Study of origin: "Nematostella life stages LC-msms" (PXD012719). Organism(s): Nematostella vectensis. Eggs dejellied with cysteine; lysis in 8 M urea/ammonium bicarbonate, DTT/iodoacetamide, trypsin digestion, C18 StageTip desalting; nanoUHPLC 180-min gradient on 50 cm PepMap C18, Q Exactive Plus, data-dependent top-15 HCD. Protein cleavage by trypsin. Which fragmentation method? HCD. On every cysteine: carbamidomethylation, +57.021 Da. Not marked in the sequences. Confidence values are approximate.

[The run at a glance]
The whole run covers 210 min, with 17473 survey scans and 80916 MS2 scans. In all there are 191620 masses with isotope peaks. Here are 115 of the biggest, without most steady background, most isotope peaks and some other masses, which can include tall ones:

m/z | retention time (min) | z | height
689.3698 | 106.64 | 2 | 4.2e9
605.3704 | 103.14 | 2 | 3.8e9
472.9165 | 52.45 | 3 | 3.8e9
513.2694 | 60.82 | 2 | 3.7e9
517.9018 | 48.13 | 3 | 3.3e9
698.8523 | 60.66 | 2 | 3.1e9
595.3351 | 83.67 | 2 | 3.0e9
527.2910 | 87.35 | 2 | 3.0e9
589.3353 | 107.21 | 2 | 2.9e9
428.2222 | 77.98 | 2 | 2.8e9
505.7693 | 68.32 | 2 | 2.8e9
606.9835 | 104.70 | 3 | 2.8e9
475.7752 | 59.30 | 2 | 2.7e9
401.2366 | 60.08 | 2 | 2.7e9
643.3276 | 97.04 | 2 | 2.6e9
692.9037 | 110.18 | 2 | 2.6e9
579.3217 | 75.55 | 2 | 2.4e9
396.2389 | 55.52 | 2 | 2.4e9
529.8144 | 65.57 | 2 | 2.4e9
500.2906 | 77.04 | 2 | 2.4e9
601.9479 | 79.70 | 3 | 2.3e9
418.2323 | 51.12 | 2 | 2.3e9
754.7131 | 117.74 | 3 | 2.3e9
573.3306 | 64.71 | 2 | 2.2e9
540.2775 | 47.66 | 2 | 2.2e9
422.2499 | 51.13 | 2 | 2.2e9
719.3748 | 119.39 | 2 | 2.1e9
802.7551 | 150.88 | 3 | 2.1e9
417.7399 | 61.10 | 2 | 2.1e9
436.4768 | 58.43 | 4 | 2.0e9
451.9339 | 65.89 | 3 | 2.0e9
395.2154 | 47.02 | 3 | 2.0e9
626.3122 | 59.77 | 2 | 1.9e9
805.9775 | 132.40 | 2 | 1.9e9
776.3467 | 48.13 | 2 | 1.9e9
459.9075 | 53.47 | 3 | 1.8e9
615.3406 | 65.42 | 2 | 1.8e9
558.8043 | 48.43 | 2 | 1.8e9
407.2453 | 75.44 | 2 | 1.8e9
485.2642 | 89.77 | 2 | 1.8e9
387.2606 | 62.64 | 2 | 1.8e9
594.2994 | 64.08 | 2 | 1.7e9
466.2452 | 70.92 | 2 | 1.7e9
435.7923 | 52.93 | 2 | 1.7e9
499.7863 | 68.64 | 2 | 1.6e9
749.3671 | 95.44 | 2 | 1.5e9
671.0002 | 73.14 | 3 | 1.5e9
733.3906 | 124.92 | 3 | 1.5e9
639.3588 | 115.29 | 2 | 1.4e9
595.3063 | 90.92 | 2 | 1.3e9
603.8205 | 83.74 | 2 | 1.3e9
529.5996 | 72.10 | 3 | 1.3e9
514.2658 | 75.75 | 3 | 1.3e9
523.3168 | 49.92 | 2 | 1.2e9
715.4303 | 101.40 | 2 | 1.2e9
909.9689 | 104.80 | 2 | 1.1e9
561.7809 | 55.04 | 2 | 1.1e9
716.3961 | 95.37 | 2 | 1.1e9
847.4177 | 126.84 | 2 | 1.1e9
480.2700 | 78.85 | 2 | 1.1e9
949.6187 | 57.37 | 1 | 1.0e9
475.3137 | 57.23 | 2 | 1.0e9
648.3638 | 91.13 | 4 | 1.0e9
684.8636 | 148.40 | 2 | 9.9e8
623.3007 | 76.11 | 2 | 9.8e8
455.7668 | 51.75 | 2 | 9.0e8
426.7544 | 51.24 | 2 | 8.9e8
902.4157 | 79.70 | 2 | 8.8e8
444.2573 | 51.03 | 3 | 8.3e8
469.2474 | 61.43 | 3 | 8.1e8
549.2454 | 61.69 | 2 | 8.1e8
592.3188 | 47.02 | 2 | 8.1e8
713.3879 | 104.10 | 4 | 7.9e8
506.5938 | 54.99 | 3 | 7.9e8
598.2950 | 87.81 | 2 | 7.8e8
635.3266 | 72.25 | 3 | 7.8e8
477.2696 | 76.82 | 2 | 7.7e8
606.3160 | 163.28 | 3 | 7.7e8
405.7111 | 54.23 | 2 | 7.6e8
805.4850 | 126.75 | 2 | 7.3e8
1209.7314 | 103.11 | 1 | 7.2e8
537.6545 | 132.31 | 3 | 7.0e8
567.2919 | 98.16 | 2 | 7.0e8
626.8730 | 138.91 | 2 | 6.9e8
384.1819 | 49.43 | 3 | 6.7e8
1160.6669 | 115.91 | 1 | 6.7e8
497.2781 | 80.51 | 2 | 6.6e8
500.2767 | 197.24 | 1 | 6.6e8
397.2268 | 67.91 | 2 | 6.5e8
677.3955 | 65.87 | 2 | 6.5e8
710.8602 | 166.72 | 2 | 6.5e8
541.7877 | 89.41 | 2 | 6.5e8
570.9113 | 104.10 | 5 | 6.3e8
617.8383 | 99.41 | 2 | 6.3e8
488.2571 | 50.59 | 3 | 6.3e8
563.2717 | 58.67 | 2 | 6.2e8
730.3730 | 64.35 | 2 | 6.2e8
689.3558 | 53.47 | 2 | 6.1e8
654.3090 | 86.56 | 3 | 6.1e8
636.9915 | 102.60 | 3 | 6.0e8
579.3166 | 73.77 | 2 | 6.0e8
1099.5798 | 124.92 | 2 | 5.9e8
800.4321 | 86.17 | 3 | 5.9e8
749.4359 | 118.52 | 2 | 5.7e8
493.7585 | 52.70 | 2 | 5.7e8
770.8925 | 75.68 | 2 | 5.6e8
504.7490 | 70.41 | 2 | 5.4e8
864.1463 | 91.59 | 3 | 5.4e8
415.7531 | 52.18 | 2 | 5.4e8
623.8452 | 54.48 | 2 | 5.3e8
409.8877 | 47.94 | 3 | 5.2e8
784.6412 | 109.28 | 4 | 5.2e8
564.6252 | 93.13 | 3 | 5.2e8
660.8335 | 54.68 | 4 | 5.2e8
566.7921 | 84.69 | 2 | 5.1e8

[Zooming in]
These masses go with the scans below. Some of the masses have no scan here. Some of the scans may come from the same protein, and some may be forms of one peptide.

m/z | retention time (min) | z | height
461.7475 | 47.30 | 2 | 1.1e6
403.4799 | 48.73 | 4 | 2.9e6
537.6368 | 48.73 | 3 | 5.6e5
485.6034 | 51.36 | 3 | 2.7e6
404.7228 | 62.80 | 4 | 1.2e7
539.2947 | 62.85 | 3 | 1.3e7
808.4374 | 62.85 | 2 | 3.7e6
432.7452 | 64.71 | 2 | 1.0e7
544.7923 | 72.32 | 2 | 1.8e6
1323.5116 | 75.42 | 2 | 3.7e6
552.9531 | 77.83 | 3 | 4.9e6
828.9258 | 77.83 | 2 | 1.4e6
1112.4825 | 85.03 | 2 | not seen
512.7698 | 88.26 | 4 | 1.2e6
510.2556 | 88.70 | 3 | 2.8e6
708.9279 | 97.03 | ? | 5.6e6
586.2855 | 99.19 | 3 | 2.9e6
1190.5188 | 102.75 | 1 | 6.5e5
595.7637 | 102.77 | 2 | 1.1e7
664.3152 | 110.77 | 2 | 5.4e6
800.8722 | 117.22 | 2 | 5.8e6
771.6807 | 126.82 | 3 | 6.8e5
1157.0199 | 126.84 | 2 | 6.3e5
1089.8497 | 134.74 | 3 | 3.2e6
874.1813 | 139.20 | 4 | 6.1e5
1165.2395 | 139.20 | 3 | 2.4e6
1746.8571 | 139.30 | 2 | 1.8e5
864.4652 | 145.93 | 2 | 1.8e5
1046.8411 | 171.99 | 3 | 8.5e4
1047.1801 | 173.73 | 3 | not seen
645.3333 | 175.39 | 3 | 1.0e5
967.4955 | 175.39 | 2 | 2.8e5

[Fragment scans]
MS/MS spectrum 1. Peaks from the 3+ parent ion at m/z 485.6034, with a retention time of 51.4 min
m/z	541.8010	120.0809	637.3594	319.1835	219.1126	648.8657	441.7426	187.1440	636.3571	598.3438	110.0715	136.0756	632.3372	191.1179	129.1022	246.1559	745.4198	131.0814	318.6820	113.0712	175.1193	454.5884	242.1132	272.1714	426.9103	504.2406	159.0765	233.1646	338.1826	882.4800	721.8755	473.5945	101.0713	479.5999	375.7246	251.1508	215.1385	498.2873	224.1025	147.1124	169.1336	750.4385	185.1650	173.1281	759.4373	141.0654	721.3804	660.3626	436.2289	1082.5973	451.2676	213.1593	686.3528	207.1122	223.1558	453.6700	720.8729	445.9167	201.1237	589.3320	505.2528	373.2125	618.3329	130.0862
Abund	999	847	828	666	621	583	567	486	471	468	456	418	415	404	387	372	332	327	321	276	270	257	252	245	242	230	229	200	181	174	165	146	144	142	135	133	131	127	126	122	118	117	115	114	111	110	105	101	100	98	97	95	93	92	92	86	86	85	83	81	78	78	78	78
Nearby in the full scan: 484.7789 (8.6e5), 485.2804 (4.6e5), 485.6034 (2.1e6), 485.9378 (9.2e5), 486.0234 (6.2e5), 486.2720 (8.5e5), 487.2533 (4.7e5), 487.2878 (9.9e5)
Match: GTTISLHLKEEAR
Chance of being right: 99%
What each peak is:
175.1193 → y1
246.1559 → y2
504.2406 → y4
632.3372 → y5
745.4198 → y6
882.4800 → y7
441.7426 → y7^2
498.2873 → y8^2
1082.5973 → y9
541.8010 → y9^2
598.3438 → y10^2
648.8657 → y11^2
159.0765 → b2
373.2125 → b4
141.0654 → b2-H2O
242.1132 → b3-H2O
131.0814 → a2
479.5999 → prec-H2O^3
338.1826 → int SLH
451.2676 → int ISLH
110.0715 → imm(H)

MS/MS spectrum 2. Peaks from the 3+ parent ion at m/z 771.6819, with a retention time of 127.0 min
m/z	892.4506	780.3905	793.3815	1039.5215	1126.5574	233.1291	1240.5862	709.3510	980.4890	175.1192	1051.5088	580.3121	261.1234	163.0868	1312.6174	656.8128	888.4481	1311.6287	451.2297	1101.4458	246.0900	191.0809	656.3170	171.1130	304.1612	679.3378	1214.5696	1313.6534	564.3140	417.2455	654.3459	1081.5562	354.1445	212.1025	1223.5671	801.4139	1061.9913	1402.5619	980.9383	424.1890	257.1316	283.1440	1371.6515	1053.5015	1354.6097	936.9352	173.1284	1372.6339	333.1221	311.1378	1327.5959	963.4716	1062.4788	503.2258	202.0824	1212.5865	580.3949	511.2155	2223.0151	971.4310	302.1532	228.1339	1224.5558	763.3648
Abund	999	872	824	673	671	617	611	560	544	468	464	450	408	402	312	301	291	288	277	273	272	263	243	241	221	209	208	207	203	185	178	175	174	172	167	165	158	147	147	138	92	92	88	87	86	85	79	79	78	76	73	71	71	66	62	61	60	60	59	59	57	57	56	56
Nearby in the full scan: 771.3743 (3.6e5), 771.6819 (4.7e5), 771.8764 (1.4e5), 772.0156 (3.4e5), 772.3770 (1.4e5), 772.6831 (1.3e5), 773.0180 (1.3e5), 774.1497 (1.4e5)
Match: [+43.0058]-FYSSNSEKDMTSLAEYIER
Chance of being right: 90%
What each peak is:
175.1192 → y1
304.1612 → y2
417.2455 → y3
580.3121 → y4
709.3510 → y5
780.3905 → y6
1081.5562 → y9
1212.5865 → y10
936.9352 → y16^2
1061.9913 → y18^2
191.0809 → b1
354.1445 → b2
1101.4458 → b9
763.3648 → y6-NH3
963.4716 → y8-NH3
1402.5619 → b12-H2O
163.0868 → a1

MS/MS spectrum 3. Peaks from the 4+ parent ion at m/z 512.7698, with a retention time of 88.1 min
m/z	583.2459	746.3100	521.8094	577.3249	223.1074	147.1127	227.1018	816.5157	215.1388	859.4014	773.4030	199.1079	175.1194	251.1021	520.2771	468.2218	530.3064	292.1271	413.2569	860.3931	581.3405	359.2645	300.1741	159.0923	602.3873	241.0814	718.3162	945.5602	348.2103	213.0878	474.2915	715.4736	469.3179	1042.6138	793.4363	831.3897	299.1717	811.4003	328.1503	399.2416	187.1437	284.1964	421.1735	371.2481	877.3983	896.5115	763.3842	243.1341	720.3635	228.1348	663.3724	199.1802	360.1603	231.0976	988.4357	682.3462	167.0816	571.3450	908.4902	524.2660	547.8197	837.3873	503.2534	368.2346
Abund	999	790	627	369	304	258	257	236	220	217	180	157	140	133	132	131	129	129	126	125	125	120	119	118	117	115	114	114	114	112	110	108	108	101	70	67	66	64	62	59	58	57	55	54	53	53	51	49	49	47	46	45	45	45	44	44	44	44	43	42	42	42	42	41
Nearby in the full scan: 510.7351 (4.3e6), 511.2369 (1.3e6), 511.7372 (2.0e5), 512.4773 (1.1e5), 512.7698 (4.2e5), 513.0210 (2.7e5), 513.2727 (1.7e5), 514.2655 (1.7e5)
Match: EEARDYLEPETIKDLVK
Chance of being right: 99%
What each peak is:
147.1127 → y1
359.2645 → y3
474.2915 → y4
602.3873 → y5
715.4736 → y6
816.5157 → y7
945.5602 → y8
1042.6138 → y9
521.8094 → y9^2
348.2103 → y9^3
877.3983 → b7
577.3249 → y10-H2O^2
773.4030 → y13-NH3^2
241.0814 → b2-H2O
468.2218 → b4-H2O
583.2459 → b5-H2O
292.1271 → b5-H2O^2
746.3100 → b6-H2O
859.4014 → b7-H2O
988.4357 → b8-H2O
231.0976 → a2
187.1437 → int TI-CO
199.1079 → int EP-CO
215.1388 → int TI
227.1018 → int EP
243.1341 → int LE
328.1503 → int PET

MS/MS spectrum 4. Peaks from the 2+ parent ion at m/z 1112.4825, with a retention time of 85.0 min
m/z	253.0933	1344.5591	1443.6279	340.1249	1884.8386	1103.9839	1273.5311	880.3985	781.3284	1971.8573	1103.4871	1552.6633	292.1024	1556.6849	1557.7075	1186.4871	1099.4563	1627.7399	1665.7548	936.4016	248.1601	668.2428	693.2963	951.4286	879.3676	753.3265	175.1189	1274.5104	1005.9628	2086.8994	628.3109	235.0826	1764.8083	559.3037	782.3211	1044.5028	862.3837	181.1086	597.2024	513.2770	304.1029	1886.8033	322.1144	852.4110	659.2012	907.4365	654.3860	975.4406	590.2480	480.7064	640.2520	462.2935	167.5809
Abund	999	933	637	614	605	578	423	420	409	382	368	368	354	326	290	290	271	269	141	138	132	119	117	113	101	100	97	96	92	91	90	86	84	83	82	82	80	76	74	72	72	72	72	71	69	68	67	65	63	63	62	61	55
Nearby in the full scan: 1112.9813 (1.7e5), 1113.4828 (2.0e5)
Match: HDSPCALVASSYGWSGNMER
Chance of being right: 99%
What each peak is:
175.1189 → y1
693.2963 → y6
879.3676 → y7
936.4016 → y8
1099.4563 → y9
1186.4871 → y10
1273.5311 → y11
1344.5591 → y12
1443.6279 → y13
1627.7399 → y15
1884.8386 → y17
1971.8573 → y18
2086.8994 → y19
253.0933 → b2
340.1249 → b3
597.2024 → b5
668.2428 → b6
781.3284 → b7
880.3985 → b8
951.4286 → b9
235.0826 → b2-H2O
322.1144 → b3-H2O
862.3837 → b8-H2O
640.2520 → a6
1103.4871 → prec-H2O^2
1103.9839 → prec-NH3^2

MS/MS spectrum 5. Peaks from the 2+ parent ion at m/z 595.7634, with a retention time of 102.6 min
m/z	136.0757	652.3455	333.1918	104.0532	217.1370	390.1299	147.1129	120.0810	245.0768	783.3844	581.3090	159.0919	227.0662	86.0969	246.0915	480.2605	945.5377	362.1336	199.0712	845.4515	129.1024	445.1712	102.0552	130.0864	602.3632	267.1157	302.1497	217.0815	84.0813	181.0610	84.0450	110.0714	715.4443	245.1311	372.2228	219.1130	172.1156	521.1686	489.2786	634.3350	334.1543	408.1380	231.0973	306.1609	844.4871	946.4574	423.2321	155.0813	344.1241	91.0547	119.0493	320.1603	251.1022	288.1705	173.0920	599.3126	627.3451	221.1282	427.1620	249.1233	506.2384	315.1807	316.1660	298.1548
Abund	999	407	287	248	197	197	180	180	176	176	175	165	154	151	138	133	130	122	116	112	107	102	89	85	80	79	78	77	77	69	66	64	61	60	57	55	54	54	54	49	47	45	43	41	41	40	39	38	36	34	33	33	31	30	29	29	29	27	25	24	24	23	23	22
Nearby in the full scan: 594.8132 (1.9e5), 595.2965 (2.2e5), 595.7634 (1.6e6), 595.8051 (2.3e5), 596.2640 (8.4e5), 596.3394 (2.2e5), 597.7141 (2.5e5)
Match: EDYMATFWK
Chance of being right: 99%
What each peak is:
147.1129 → y1
333.1918 → y2
480.2605 → y3
581.3090 → y4
652.3455 → y5
783.3844 → y6
946.4574 → y7
245.0768 → b2
408.1380 → b3
129.1024 → y1-H2O
130.0864 → y1-NH3
315.1807 → y2-H2O
316.1660 → y2-NH3
634.3350 → y5-H2O
227.0662 → b2-H2O
390.1299 → b3-H2O
521.1686 → b4-H2O
102.0552 → a1
217.0815 → a2
155.0813 → int AT-H2O
173.0920 → int AT
221.1282 → int TF-CO
249.1233 → int TF
302.1497 → int ATF-H2O
306.1609 → int FW-CO
320.1603 → int ATF
334.1543 → int FW
506.2384 → int ATFW
84.0450 → imm(E-H2O)
84.0813 → imm(K-NH3)
104.0532 → imm(M)
120.0810 → imm(F)
136.0757 → imm(Y)
159.0919 → imm(W)

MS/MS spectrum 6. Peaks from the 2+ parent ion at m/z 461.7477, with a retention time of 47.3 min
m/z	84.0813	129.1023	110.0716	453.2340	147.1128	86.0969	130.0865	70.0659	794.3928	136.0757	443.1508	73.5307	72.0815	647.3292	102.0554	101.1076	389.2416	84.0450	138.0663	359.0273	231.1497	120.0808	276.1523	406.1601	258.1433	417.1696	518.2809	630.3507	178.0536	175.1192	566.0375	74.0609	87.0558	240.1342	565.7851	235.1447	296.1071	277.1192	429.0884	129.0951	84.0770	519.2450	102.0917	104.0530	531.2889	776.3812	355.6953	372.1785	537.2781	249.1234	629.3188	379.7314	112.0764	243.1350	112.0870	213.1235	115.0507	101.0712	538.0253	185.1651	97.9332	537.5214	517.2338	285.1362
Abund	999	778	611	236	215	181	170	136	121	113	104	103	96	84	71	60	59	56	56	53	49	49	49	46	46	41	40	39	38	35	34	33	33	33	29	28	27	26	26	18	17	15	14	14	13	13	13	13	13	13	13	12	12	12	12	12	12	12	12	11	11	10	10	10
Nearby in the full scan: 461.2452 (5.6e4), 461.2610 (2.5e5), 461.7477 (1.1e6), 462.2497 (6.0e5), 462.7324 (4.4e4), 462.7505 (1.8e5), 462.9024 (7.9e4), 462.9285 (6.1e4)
Match: KFEELEK
Chance of being right: 99%
What each peak is:
147.1128 → y1
276.1523 → y2
389.2416 → y3
518.2809 → y4
794.3928 → y6
776.3812 → b6
129.1023 → y1-H2O
130.0865 → y1-NH3
258.1433 → y2-H2O
517.2338 → b4-NH3
101.1076 → a1
453.2340 → prec-NH3^2
372.1785 → int EEL
406.1601 → int FEE
519.2450 → int FEEL
84.0450 → imm(E-H2O)
84.0813 → imm(K-NH3)
86.0969 → imm(L/I)
102.0554 → imm(E)
120.0808 → imm(F)

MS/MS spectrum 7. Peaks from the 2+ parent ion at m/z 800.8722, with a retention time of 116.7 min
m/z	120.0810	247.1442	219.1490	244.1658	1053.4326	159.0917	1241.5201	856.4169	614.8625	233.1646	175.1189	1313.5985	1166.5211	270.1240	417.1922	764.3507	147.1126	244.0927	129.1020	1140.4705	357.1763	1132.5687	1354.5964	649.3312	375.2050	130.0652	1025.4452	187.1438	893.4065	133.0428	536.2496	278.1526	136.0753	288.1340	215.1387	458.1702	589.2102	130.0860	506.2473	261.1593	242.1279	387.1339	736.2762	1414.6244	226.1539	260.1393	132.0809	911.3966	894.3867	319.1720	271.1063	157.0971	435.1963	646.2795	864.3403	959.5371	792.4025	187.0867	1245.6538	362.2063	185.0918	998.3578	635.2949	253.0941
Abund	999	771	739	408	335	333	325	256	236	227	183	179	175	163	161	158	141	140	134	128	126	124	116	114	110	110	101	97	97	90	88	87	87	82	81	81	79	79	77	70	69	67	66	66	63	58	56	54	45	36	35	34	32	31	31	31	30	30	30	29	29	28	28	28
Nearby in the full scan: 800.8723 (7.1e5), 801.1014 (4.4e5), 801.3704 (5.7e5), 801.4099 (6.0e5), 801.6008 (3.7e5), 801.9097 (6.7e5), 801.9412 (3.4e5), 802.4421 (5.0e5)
Match: VFITDNFEEMMPK
Chance of being right: 99%
What each peak is:
147.1126 → y1
244.1658 → y2
375.2050 → y3
506.2473 → y4
635.2949 → y5
911.3966 → y7
1025.4452 → y8
1140.4705 → y9
1241.5201 → y10
1354.5964 → y11
247.1442 → b2
129.1020 → y1-H2O
130.0860 → y1-NH3
226.1539 → y2-H2O
219.1490 → a2
187.1438 → int IT-CO
215.1387 → int IT
233.1646 → int FI-CO
261.1593 → int FI
362.2063 → int FIT
120.0810 → imm(F)

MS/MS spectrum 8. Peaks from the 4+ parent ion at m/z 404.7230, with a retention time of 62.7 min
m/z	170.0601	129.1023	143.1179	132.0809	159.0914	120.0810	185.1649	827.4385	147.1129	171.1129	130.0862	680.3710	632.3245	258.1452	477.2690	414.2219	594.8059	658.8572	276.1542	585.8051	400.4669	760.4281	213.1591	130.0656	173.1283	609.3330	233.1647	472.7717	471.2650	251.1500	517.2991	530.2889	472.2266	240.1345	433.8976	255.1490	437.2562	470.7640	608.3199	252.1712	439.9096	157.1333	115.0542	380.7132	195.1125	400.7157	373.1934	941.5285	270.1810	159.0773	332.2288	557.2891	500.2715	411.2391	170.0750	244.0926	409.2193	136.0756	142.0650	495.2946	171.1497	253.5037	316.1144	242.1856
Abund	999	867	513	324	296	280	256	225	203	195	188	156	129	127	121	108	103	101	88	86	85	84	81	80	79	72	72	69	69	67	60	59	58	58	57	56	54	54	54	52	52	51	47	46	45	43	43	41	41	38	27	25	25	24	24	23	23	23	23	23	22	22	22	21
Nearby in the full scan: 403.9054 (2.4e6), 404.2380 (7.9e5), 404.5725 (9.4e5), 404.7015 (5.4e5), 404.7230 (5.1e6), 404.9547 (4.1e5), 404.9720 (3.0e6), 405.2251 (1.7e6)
Match: WLKEDALKDQIEK
Chance of being right: 99%
What each peak is:
147.1129 → y1
276.1542 → y2
517.2991 → y4
632.3245 → y5
760.4281 → y6
380.7132 → y6^2
437.2562 → y7^2
472.7717 → y8^2
530.2889 → y9^2
594.8059 → y10^2
658.8572 → y11^2
477.2690 → y12^3
129.1023 → y1-H2O
130.0862 → y1-NH3
258.1452 → y2-H2O
130.0656 → y2-NH3^2
500.2715 → y4-NH3
585.8051 → y10-H2O^2
411.2391 → b3-NH3
400.4669 → prec-NH3^4
316.1144 → int EDA
159.0914 → imm(W)
400.7157 → prec-NH3^4 iso1

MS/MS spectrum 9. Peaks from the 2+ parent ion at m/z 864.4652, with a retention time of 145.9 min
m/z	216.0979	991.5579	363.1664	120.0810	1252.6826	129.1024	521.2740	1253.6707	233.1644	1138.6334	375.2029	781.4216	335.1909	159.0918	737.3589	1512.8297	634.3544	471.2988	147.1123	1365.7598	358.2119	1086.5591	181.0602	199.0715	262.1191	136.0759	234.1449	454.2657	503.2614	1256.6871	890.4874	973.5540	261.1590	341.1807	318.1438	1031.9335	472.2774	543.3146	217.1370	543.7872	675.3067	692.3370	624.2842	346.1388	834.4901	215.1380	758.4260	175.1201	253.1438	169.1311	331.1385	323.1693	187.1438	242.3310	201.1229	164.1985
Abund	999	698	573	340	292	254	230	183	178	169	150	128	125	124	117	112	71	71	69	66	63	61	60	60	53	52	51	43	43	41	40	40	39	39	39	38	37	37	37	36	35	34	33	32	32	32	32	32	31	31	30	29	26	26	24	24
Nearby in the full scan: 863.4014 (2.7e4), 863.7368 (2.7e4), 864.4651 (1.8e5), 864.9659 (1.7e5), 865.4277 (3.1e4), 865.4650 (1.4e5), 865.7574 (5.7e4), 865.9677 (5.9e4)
Match: SQFINFPIFLWTSK
Chance of being right: 99%
What each peak is:
147.1123 → y1
234.1449 → y2
335.1909 → y3
521.2740 → y4
634.3544 → y5
781.4216 → y6
991.5579 → y8
1138.6334 → y9
1252.6826 → y10
1365.7598 → y11
1512.8297 → y12
216.0979 → b2
363.1664 → b3
737.3589 → b6
129.1024 → y1-H2O
503.2614 → y4-H2O
973.5540 → y8-H2O
199.0715 → b2-NH3
346.1388 → b3-NH3
233.1644 → int FI-CO
261.1590 → int FI
262.1191 → int NF
358.2119 → int FPI
375.2029 → int FIN
471.2988 → int PIFL
758.4260 → int PIFLWT
120.0810 → imm(F)
159.0918 → imm(W)

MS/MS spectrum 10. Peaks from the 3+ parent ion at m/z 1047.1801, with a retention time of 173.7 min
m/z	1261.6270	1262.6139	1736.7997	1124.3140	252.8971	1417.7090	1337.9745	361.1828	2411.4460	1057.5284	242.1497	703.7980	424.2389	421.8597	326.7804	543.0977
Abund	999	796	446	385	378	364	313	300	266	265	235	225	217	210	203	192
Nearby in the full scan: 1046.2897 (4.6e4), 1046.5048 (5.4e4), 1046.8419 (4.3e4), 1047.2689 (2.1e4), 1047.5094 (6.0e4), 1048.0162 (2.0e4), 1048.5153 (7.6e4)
Match: IQEAASSDSASDLIGQFGVGFYSSFLVADR at M+2
Chance of being right: 60%
Lower-ranked matches: none of these - 40%
What each peak is:
361.1828 → y3
1057.5284 → y9
1261.6270 → y11
1417.7090 → y13
242.1497 → b2

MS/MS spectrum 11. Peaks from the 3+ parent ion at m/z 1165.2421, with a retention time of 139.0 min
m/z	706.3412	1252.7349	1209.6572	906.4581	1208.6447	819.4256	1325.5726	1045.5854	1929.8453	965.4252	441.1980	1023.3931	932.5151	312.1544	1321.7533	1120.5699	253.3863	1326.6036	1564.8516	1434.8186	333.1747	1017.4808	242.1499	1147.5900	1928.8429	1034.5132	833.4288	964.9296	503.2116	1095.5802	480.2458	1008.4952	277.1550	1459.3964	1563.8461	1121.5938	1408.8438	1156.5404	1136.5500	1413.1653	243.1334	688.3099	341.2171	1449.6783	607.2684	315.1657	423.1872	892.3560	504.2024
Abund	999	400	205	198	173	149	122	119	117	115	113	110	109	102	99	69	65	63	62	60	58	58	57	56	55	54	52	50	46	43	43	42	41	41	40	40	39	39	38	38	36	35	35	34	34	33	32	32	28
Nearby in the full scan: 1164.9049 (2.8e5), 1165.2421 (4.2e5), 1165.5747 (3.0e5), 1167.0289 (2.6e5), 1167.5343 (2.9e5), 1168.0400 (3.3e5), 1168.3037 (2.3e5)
Match: LLKEGYEVLYLIEPVDEYCMQSLPEFEGK at M+2
Chance of being right: 99%
What each peak is:
333.1747 → y3
480.2458 → y4
706.3412 → y6
819.4256 → y7
906.4581 → y8
1034.5132 → y9
1325.5726 → y11
1928.8429 → y16
964.9296 → y16^2
833.4288 → b7
932.5151 → b8
1045.5854 → b9
1208.6447 → b10
1321.7533 → b11
1434.8186 → b12
1563.8461 → b13
315.1657 → y3-H2O
1017.4808 → y9-NH3
243.1334 → int IE
277.1550 → int LY
312.1544 → int PVD
441.1980 → int EPVD
503.2116 → int PEFE
965.4252 → y16^2 iso1
1209.6572 → b10 iso1
1564.8516 → b13 iso1
1929.8453 → y16 iso1

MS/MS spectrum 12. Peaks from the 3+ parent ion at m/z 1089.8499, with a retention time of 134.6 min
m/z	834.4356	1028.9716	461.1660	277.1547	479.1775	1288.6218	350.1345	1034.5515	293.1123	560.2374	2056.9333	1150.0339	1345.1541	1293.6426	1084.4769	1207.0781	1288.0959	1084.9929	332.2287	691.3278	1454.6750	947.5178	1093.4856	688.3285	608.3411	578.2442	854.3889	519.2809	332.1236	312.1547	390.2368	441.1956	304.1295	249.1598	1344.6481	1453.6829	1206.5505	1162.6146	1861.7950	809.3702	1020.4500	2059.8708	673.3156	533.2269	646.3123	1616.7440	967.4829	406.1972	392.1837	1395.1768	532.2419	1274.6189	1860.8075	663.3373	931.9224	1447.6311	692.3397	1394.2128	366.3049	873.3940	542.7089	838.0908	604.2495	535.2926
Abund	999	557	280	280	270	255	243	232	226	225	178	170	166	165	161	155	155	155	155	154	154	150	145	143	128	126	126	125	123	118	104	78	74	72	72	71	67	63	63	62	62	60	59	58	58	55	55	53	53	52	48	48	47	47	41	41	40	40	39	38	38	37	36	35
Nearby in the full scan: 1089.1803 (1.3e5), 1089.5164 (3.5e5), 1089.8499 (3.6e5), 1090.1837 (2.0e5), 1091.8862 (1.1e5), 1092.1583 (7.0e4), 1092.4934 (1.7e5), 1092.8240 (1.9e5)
Match: EGYEVLYLIEPVDEYCMQSLPEFEGKK at M+2
Chance of being right: 99%
What each peak is:
332.2287 → y3
608.3411 → y5
834.4356 → y7
947.5178 → y8
1034.5515 → y9
1162.6146 → y10
1293.6426 → y11
1453.6829 → y12
1616.7440 → y13
873.3940 → y14^2
1860.8075 → y15
2056.9333 → y17
1028.9716 → y17^2
1093.4856 → y18^2
1150.0339 → y19^2
1288.0959 → y21^2
1344.6481 → y22^2
350.1345 → b3
479.1775 → b4
578.2442 → b5
691.3278 → b6
854.3889 → b7
967.4829 → b8
1020.4500 → y17-NH3^2
1084.4769 → y18-H2O^2
332.1236 → b3-H2O
461.1660 → b4-H2O
560.2374 → b5-H2O
673.3156 → b6-H2O
663.3373 → a6
249.1598 → int LY-CO
277.1547 → int LY
293.1123 → int YE
312.1547 → int PVD
390.2368 → int LYL
392.1837 → int YEV
441.1956 → int EPVD
519.2809 → int YLIE
688.3285 → int PEFEGK
1345.1541 → y22^2 iso1
1454.6750 → y12 iso1
1861.7950 → y15 iso1

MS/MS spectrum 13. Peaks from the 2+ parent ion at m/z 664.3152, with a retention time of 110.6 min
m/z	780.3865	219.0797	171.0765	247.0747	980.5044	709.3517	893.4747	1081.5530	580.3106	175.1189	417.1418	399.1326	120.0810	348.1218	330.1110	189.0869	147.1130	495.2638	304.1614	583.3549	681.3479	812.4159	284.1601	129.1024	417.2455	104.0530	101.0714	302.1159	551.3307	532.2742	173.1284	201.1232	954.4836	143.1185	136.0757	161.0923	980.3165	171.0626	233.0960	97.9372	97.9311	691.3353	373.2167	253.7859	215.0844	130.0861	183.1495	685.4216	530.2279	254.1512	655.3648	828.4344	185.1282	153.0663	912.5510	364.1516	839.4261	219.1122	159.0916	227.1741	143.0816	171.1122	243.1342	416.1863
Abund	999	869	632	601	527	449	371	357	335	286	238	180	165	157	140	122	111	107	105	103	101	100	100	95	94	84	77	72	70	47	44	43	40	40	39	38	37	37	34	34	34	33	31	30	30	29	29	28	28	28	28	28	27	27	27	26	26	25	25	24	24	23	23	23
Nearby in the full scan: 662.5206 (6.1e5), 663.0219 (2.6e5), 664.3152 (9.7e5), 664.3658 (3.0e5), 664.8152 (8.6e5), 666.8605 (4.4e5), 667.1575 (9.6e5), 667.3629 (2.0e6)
Against scan 2, this peptide measures about 985.41 Da lighter. Recurring here: that scan's y1, y2, y3, y4, y5, y6 and y9.
Match: DMTSLAEYIER
Chance of being right: 99%
What each peak is:
175.1189 → y1
304.1614 → y2
417.2455 → y3
580.3106 → y4
709.3517 → y5
780.3865 → y6
893.4747 → y7
980.5044 → y8
1081.5530 → y9
247.0747 → b2
348.1218 → b3
691.3353 → y5-H2O
532.2742 → y9-H2O^2
330.1110 → b3-H2O
417.1418 → b4-H2O
530.2279 → b5-H2O
219.0797 → a2
161.0923 → int TS-CO
171.0765 → int TS-H2O
173.1284 → int SL-CO
185.1282 → int LA
189.0869 → int TS
201.1232 → int SL
215.0844 → int MT-H2O
233.0960 → int MT
243.1342 → int IE
364.1516 → int AEY
104.0530 → imm(M)
136.0757 → imm(Y)

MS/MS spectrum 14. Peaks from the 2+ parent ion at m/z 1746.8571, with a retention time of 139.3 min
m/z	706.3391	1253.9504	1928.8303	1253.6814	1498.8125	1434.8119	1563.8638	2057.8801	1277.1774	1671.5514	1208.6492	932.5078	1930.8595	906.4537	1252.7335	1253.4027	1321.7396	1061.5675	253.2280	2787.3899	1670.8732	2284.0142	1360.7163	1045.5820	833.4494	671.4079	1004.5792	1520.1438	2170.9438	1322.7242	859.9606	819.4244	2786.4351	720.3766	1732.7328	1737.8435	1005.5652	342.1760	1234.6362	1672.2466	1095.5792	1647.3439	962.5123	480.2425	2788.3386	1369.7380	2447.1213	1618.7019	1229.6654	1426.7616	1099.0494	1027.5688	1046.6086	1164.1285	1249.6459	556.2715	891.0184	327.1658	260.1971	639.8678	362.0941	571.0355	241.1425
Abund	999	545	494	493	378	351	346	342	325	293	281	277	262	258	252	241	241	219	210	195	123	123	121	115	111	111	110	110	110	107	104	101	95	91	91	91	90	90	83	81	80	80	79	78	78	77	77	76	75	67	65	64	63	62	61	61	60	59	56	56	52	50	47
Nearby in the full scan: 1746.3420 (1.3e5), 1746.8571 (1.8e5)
Match: LLKEGYEVLYLIEPVDEYCMQSLPEFEGK at M+1
Chance of being right: 90%
What each peak is:
480.2425 → y4
706.3391 → y6
819.4244 → y7
906.4537 → y8
1732.7328 → y14
1928.8303 → y16
2057.8801 → y17
2170.9438 → y18
2284.0142 → y19
2447.1213 → y20
2788.3386 → y23
833.4494 → b7
932.5078 → b8
1045.5820 → b9
1208.6492 → b10
1321.7396 → b11
1434.8119 → b12
1563.8638 → b13
1027.5688 → b9-H2O
1737.8435 → prec-NH3^2

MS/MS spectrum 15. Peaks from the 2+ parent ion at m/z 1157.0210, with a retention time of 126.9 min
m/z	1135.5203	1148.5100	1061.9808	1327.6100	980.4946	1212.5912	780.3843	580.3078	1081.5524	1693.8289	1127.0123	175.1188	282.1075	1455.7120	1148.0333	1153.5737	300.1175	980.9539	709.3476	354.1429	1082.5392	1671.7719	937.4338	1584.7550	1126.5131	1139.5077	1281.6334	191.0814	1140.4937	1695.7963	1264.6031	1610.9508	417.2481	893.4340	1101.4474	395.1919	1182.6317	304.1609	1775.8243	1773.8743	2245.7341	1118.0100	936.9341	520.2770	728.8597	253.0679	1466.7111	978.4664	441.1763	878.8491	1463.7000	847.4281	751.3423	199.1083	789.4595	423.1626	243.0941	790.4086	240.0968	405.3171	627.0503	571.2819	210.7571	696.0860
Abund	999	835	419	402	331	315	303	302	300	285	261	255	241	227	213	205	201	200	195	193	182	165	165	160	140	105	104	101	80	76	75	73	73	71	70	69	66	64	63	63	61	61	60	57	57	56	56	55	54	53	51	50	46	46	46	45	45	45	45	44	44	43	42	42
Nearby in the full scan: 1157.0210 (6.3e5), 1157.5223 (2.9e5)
The same neutral mass as scan 2, at another charge and at about the same time. Recurring here: scan 2's y3, y4, y5, y6, y9, y10, y16^2 and y18^2.
Match: [+43.0058]-FYSSNSEKDMTSLAEYIER
Chance of being right: 90%
What each peak is:
175.1188 → y1
304.1609 → y2
417.2481 → y3
580.3078 → y4
709.3476 → y5
780.3843 → y6
980.4946 → y8
1081.5524 → y9
1212.5912 → y10
1327.6100 → y11
1455.7120 → y12
1584.7550 → y13
1671.7719 → y14
936.9341 → y16^2
1061.9808 → y18^2
191.0814 → b1
354.1429 → b2
441.1763 → b3
1101.4474 → b9
423.1626 → b3-H2O
1148.5100 → prec-NH3^2

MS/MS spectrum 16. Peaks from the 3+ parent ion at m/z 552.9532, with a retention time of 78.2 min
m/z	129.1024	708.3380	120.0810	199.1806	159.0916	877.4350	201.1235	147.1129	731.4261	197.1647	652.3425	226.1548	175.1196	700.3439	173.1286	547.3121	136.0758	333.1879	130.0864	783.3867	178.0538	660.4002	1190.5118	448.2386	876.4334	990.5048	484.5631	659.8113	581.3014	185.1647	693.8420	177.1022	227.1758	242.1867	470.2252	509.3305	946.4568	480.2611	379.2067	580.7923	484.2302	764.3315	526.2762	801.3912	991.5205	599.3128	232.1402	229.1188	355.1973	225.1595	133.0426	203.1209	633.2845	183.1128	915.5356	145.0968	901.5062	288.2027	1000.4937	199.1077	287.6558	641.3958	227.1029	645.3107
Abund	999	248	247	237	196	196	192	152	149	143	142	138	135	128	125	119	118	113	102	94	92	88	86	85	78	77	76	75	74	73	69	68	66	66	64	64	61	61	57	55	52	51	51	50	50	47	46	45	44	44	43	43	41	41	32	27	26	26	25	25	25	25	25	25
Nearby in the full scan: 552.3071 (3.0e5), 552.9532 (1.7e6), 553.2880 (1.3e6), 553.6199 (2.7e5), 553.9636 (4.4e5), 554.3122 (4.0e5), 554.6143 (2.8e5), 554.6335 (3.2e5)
Against scan 5, the neutral mass is about 466.33 Da heavier. Recurring here: scan 5's y1, y3, y5, y6 and y7.
Match: KIPKEDYMATFWK
Chance of being right: 99%
What each peak is:
147.1129 → y1
480.2611 → y3
652.3425 → y5
783.3867 → y6
946.4568 → y7
1190.5118 → y9
659.8113 → y10^2
708.3380 → y11^2
242.1867 → b2
129.1024 → y1-H2O
130.0864 → y1-NH3
225.1595 → b2-NH3
580.7923 → b10-NH3^2
355.1973 → int PKE
470.2252 → int PKED
633.2845 → int PKEDY
764.3315 → int PKEDYM
120.0810 → imm(F)
136.0758 → imm(Y)
159.0916 → imm(W)

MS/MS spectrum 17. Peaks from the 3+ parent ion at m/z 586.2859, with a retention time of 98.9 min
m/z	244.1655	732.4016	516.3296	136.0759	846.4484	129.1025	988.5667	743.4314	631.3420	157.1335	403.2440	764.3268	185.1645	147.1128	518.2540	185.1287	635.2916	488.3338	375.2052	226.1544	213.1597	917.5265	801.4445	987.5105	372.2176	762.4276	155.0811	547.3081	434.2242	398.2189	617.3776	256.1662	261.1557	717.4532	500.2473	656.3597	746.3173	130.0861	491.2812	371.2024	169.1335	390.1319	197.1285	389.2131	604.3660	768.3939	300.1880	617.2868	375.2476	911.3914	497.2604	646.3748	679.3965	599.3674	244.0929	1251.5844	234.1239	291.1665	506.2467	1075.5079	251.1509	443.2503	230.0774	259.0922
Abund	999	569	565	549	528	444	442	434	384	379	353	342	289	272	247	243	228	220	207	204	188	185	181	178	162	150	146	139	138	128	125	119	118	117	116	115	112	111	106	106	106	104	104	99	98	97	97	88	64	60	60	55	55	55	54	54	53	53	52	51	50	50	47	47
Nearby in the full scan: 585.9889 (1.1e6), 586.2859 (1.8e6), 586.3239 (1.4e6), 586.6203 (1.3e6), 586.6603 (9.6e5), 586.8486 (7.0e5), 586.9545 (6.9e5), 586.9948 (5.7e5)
Against scan 7, this peptide measures about 156.11 Da heavier. Recurring here: scan 7's y1, y2, y3, y4, y5 and y7. Shifted by that mass: that scan's b2 to 403.2440 (b3 here).
Match: RVFITDNFEEMMPK
Chance of being right: 99%
What each peak is:
147.1128 → y1
244.1655 → y2
375.2052 → y3
506.2467 → y4
635.2916 → y5
764.3268 → y6
911.3914 → y7
403.2440 → b3
516.3296 → b4
617.3776 → b5
732.4016 → b6
846.4484 → b7
497.2604 → b8^2
1251.5844 → b10
129.1025 → y1-H2O
130.0861 → y1-NH3
226.1544 → y2-H2O
746.3173 → y6-H2O
599.3674 → b5-H2O
300.1880 → b5-H2O^2
375.2476 → a3
488.3338 → a4
230.0774 → int DN
259.0922 → int EE
390.1319 → int EEM

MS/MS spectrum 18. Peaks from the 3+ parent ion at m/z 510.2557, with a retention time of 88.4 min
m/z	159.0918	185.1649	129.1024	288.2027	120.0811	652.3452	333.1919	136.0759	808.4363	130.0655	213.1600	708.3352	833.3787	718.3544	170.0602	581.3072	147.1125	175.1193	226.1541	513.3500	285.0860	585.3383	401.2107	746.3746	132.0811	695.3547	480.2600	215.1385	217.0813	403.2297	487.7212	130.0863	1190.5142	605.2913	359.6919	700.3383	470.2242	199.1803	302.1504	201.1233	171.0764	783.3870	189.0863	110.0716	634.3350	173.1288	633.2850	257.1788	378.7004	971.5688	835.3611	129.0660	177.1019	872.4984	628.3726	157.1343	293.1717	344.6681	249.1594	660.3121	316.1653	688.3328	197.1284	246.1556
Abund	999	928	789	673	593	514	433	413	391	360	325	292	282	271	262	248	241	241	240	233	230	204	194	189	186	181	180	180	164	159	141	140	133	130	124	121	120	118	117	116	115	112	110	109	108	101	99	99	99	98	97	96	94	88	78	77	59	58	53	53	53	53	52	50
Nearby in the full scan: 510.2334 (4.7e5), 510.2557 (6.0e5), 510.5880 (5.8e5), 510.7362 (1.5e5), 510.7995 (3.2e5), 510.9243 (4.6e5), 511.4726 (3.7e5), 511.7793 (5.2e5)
Against scan 16, the neutral mass is about 128.09 Da lighter. Shared peaks include scan 16's y1, y3, y5, y6, y9 and y11^2.
Match: IPKEDYMATFWK
Chance of being right: 99%
What each peak is:
147.1125 → y1
333.1919 → y2
480.2600 → y3
581.3072 → y4
652.3452 → y5
783.3870 → y6
1190.5142 → y9
708.3352 → y11^2
746.3746 → b6
129.1024 → y1-H2O
130.0863 → y1-NH3
316.1653 → y2-NH3
634.3350 → y5-H2O
470.2242 → int PKED
633.2850 → int PKEDY
120.0811 → imm(F)
136.0759 → imm(Y)
159.0918 → imm(W)

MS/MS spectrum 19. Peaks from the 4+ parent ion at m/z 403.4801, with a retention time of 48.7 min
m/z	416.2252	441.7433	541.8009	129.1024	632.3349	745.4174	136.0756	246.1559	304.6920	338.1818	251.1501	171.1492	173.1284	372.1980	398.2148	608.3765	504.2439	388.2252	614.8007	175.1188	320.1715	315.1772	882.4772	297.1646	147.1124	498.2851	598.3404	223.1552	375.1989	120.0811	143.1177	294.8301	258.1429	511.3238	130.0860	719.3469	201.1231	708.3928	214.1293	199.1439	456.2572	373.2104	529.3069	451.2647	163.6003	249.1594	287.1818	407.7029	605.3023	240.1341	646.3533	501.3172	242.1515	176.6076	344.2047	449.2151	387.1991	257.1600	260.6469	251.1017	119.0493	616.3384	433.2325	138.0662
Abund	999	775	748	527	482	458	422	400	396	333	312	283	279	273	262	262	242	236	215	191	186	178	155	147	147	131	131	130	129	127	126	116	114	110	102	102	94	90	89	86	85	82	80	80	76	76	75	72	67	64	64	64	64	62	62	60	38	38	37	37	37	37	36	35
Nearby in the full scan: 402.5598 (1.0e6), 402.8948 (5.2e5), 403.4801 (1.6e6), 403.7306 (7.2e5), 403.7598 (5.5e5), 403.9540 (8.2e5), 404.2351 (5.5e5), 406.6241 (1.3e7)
Relative to scan 1, this peptide measures about 156.10 Da heavier. The peaks in common include that scan's y4, y5, y6, y7, y7^2, y8^2, y9^2 and y10^2. Shifted by that mass: scan 1's b2 to 315.1772 (b3 here), b4 to 529.3069 (b5 here).
Match: RGTTISLHLKEEAR
Chance of being right: 99%
What each peak is:
175.1188 → y1
246.1559 → y2
375.1989 → y3
504.2439 → y4
632.3349 → y5
745.4174 → y6
373.2104 → y6^2
882.4772 → y7
441.7433 → y7^2
294.8301 → y7^3
498.2851 → y8^2
541.8009 → y9^2
598.3404 → y10^2
214.1293 → b2
315.1772 → b3
416.2252 → b4
529.3069 → b5
616.3384 → b6
433.2325 → y7-NH3^2
297.1646 → b3-H2O
398.2148 → b4-H2O
287.1818 → a3
501.3172 → a5
173.1284 → int IS-CO
201.1231 → int IS
223.1552 → int LH-CO
240.1341 → int KE-H2O
251.1501 → int LH
258.1429 → int KE
320.1715 → int SLH-H2O
338.1818 → int SLH
451.2647 → int ISLH

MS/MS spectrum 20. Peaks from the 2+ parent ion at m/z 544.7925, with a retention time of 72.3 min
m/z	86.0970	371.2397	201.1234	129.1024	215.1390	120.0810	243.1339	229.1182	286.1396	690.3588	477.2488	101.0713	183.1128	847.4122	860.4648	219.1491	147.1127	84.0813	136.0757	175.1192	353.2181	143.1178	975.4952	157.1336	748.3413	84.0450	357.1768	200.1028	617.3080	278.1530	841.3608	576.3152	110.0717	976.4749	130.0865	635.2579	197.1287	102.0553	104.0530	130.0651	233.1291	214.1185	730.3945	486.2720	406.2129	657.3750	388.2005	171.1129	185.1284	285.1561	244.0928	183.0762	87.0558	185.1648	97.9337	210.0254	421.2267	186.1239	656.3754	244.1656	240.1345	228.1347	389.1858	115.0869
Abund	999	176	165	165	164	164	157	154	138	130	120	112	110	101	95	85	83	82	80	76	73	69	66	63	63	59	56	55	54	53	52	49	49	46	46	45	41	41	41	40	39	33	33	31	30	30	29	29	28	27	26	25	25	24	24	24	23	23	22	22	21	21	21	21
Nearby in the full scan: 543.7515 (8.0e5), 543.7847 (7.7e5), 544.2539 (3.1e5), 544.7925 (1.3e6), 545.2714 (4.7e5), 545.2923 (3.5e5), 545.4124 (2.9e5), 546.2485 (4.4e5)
Match: LDGLNVAQMK
Chance of being right: 99%
What each peak is:
147.1127 → y1
278.1530 → y2
406.2129 → y3
477.2488 → y4
576.3152 → y5
690.3588 → y6
860.4648 → y8
975.4952 → y9
229.1182 → b2
286.1396 → b3
129.1024 → y1-H2O
130.0865 → y1-NH3
388.2005 → y3-H2O
389.1858 → y3-NH3
201.1234 → a2
143.1178 → int GL-CO
171.1129 → int GL
186.1239 → int NV-CO
200.1028 → int AQ
214.1185 → int NV
228.1347 → int LN
285.1561 → int GLN
84.0450 → imm(Q-NH3)
84.0813 → imm(K-NH3)
86.0970 → imm(L/I)
87.0558 → imm(N)
101.0713 → imm(Q)
104.0530 → imm(M)

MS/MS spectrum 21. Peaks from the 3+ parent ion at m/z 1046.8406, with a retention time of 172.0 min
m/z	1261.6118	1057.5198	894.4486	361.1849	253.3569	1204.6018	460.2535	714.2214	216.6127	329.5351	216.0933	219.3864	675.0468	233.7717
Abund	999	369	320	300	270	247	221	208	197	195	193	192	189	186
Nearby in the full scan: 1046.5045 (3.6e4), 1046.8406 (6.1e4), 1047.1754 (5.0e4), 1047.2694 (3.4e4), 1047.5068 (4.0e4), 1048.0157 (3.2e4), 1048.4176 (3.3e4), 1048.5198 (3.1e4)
Match: IQEAASSDSASDLIGQFGVGFYSSFLVADR at M+1
Chance of being right: 60%
Lower-ranked matches: none of these - 40%
What each peak is:
361.1849 → y3
460.2535 → y4
1057.5198 → y9
1204.6018 → y10
1261.6118 → y11

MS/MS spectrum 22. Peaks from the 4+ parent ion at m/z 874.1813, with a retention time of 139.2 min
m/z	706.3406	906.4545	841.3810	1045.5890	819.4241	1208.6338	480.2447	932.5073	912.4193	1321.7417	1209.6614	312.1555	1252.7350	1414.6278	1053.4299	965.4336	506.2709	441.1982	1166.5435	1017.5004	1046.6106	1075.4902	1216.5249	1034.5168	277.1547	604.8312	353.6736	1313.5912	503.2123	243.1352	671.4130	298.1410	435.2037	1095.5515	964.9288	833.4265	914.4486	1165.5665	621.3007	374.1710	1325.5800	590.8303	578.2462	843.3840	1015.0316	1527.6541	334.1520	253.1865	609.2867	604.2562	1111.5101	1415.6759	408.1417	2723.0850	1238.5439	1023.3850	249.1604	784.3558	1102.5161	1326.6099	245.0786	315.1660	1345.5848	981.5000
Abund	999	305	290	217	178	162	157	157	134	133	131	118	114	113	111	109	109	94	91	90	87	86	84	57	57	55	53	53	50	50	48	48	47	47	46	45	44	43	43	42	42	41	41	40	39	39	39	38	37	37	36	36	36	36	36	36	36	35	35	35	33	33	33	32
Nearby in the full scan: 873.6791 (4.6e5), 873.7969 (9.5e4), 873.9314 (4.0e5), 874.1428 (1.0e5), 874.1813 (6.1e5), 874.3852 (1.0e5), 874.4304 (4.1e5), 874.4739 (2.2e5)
Match: LLKEGYEVLYLIEPVDEYCMQSLPEFEGK at M+2
Chance of being right: 99%
What each peak is:
480.2447 → y4
609.2867 → y5
706.3406 → y6
353.6736 → y6^2
819.4241 → y7
906.4545 → y8
1034.5168 → y9
1165.5665 → y10
1325.5800 → y11
964.9288 → y16^2
932.5073 → b8
1045.5890 → b9
604.8312 → b10^2
1321.7417 → b11
315.1660 → y3-H2O
243.1352 → int IE
245.0786 → int DE
249.1604 → int LY-CO
277.1547 → int LY
312.1555 → int PVD
374.1710 → int PEF
408.1417 → int DEY
441.1982 → int EPVD
503.2123 → int PEFE
604.2562 → int PVDEY
965.4336 → y16^2 iso1

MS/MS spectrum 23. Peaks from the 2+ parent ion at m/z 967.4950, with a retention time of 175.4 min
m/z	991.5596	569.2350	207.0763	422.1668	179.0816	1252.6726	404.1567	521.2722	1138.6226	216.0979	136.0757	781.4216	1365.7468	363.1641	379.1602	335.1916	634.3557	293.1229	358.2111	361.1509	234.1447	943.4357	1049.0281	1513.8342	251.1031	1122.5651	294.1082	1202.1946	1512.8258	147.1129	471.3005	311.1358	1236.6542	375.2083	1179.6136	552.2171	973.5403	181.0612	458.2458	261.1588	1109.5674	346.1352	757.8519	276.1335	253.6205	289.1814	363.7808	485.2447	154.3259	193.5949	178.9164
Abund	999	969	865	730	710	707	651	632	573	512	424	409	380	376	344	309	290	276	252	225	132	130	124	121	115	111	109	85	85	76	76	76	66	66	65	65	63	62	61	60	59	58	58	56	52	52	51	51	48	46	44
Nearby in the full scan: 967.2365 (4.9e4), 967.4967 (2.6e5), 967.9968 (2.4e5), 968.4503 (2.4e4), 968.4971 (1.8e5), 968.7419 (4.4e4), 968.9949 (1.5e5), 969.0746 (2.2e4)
Relative to scan 9, the neutral mass is about 206.06 Da heavier. The peaks in common include scan 9's y4, y5, y6, y8, y9, y10, y11 and y12. Moved by the same mass: that scan's b2 to 422.1668 (b3 here), b3 to 569.2350 (b4 here), b6 to 943.4357 (b7 here).
Match: [+43.0058]-YSQFINFPIFLWTSK
Chance of being right: 85%
Lower-ranked matches: none of these - 15%
What each peak is:
147.1129 → y1
234.1447 → y2
335.1916 → y3
521.2722 → y4
634.3557 → y5
781.4216 → y6
991.5596 → y8
1138.6226 → y9
1252.6726 → y10
1365.7468 → y11
1512.8258 → y12
207.0763 → b1
294.1082 → b2
422.1668 → b3
569.2350 → b4
943.4357 → b7
404.1567 → b3-H2O
179.0816 → a1
216.0979 → int SQ
261.1588 → int FI
276.1335 → int QF
358.2111 → int FPI
363.1641 → int SQF
136.0757 → imm(Y)
1513.8342 → y12 iso1

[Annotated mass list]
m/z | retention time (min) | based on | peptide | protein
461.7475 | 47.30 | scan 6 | KFEELEK | Histidine kinase/HSP90-like ATPase domain-containing protein (A7RT97)
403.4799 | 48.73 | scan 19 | RGTTISLHLKEEAR | Histidine kinase/HSP90-like ATPase domain-containing protein (A7RT97)
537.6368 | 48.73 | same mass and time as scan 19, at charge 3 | RGTTISLHLKEEAR | Histidine kinase/HSP90-like ATPase domain-containing protein (A7RT97)
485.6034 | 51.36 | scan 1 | GTTISLHLKEEAR | Histidine kinase/HSP90-like ATPase domain-containing protein (A7RT97)
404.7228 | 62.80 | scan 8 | WLKEDALKDQIEK | Histidine kinase/HSP90-like ATPase domain-containing protein (A7RT97)
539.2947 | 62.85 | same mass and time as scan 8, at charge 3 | WLKEDALKDQIEK | Histidine kinase/HSP90-like ATPase domain-containing protein (A7RT97)
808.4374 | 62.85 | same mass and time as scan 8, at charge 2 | WLKEDALKDQIEK | Histidine kinase/HSP90-like ATPase domain-containing protein (A7RT97)
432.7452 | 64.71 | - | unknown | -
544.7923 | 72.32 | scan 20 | LDGLNVAQMK | Histidine kinase/HSP90-like ATPase domain-containing protein (A7RT97)
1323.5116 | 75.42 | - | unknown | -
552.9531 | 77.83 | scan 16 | KIPKEDYMATFWK | Histidine kinase/HSP90-like ATPase domain-containing protein (A7RT97)
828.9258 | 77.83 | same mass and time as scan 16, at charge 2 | KIPKEDYMATFWK | Histidine kinase/HSP90-like ATPase domain-containing protein (A7RT97)
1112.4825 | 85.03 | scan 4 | HDSPCALVASSYGWSGNMER | Histidine kinase/HSP90-like ATPase domain-containing protein (A7RT97)
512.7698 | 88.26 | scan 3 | EEARDYLEPETIKDLVK | Histidine kinase/HSP90-like ATPase domain-containing protein (A7RT97)
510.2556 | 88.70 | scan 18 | IPKEDYMATFWK | Histidine kinase/HSP90-like ATPase domain-containing protein (A7RT97)
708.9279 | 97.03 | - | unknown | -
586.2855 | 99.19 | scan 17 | RVFITDNFEEMMPK | Histidine kinase/HSP90-like ATPase domain-containing protein (A7RT97)
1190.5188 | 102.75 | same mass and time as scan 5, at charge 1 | EDYMATFWK | Histidine kinase/HSP90-like ATPase domain-containing protein (A7RT97)
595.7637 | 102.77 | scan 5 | EDYMATFWK | Histidine kinase/HSP90-like ATPase domain-containing protein (A7RT97)
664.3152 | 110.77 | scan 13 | DMTSLAEYIER | Histidine kinase/HSP90-like ATPase domain-containing protein (A7RT97)
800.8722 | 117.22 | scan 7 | VFITDNFEEMMPK | Histidine kinase/HSP90-like ATPase domain-containing protein (A7RT97)
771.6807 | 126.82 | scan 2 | [+43.0058]-FYSSNSEKDMTSLAEYIER | Histidine kinase/HSP90-like ATPase domain-containing protein (A7RT97)
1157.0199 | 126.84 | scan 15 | [+43.0058]-FYSSNSEKDMTSLAEYIER | Histidine kinase/HSP90-like ATPase domain-containing protein (A7RT97)
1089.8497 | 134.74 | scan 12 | EGYEVLYLIEPVDEYCMQSLPEFEGKK at M+2 | Histidine kinase/HSP90-like ATPase domain-containing protein (A7RT97)
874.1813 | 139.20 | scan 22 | LLKEGYEVLYLIEPVDEYCMQSLPEFEGK at M+2 | Histidine kinase/HSP90-like ATPase domain-containing protein (A7RT97)
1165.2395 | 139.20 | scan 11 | LLKEGYEVLYLIEPVDEYCMQSLPEFEGK at M+2 | Histidine kinase/HSP90-like ATPase domain-containing protein (A7RT97)
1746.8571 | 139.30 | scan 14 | LLKEGYEVLYLIEPVDEYCMQSLPEFEGK at M+1 | Histidine kinase/HSP90-like ATPase domain-containing protein (A7RT97)
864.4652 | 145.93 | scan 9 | SQFINFPIFLWTSK | Histidine kinase/HSP90-like ATPase domain-containing protein (A7RT97)
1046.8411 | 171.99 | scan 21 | IQEAASSDSASDLIGQFGVGFYSSFLVADR at M+1 (uncertain) | Histidine kinase/HSP90-like ATPase domain-containing protein (A7RT97), if the peptide is right
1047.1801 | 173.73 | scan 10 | IQEAASSDSASDLIGQFGVGFYSSFLVADR at M+2 (uncertain) | Histidine kinase/HSP90-like ATPase domain-containing protein (A7RT97), if the peptide is right
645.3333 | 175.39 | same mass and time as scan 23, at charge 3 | [+43.0058]-YSQFINFPIFLWTSK | Histidine kinase/HSP90-like ATPase domain-containing protein (A7RT97)
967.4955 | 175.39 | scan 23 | [+43.0058]-YSQFINFPIFLWTSK | Histidine kinase/HSP90-like ATPase domain-containing protein (A7RT97)

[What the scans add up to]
- Scans 1, 2, 3, 4, 5, 6, 7, 8, 9, 11, 12, 13, 14, 15, 16, 17, 18, 19, 20, 22 and 23: 18 peptides of Histidine kinase/HSP90-like ATPase domain-containing protein (NEMVEDRAFT_v1g181671, A7RT97). These scans cover residues 61-70, 245-271, 273-287, 431-444, 490-502, 528-546, 574-603, 624-630, 638-650 and 658-677 of its 847 residues. Scans 10 and 21 may belong here too.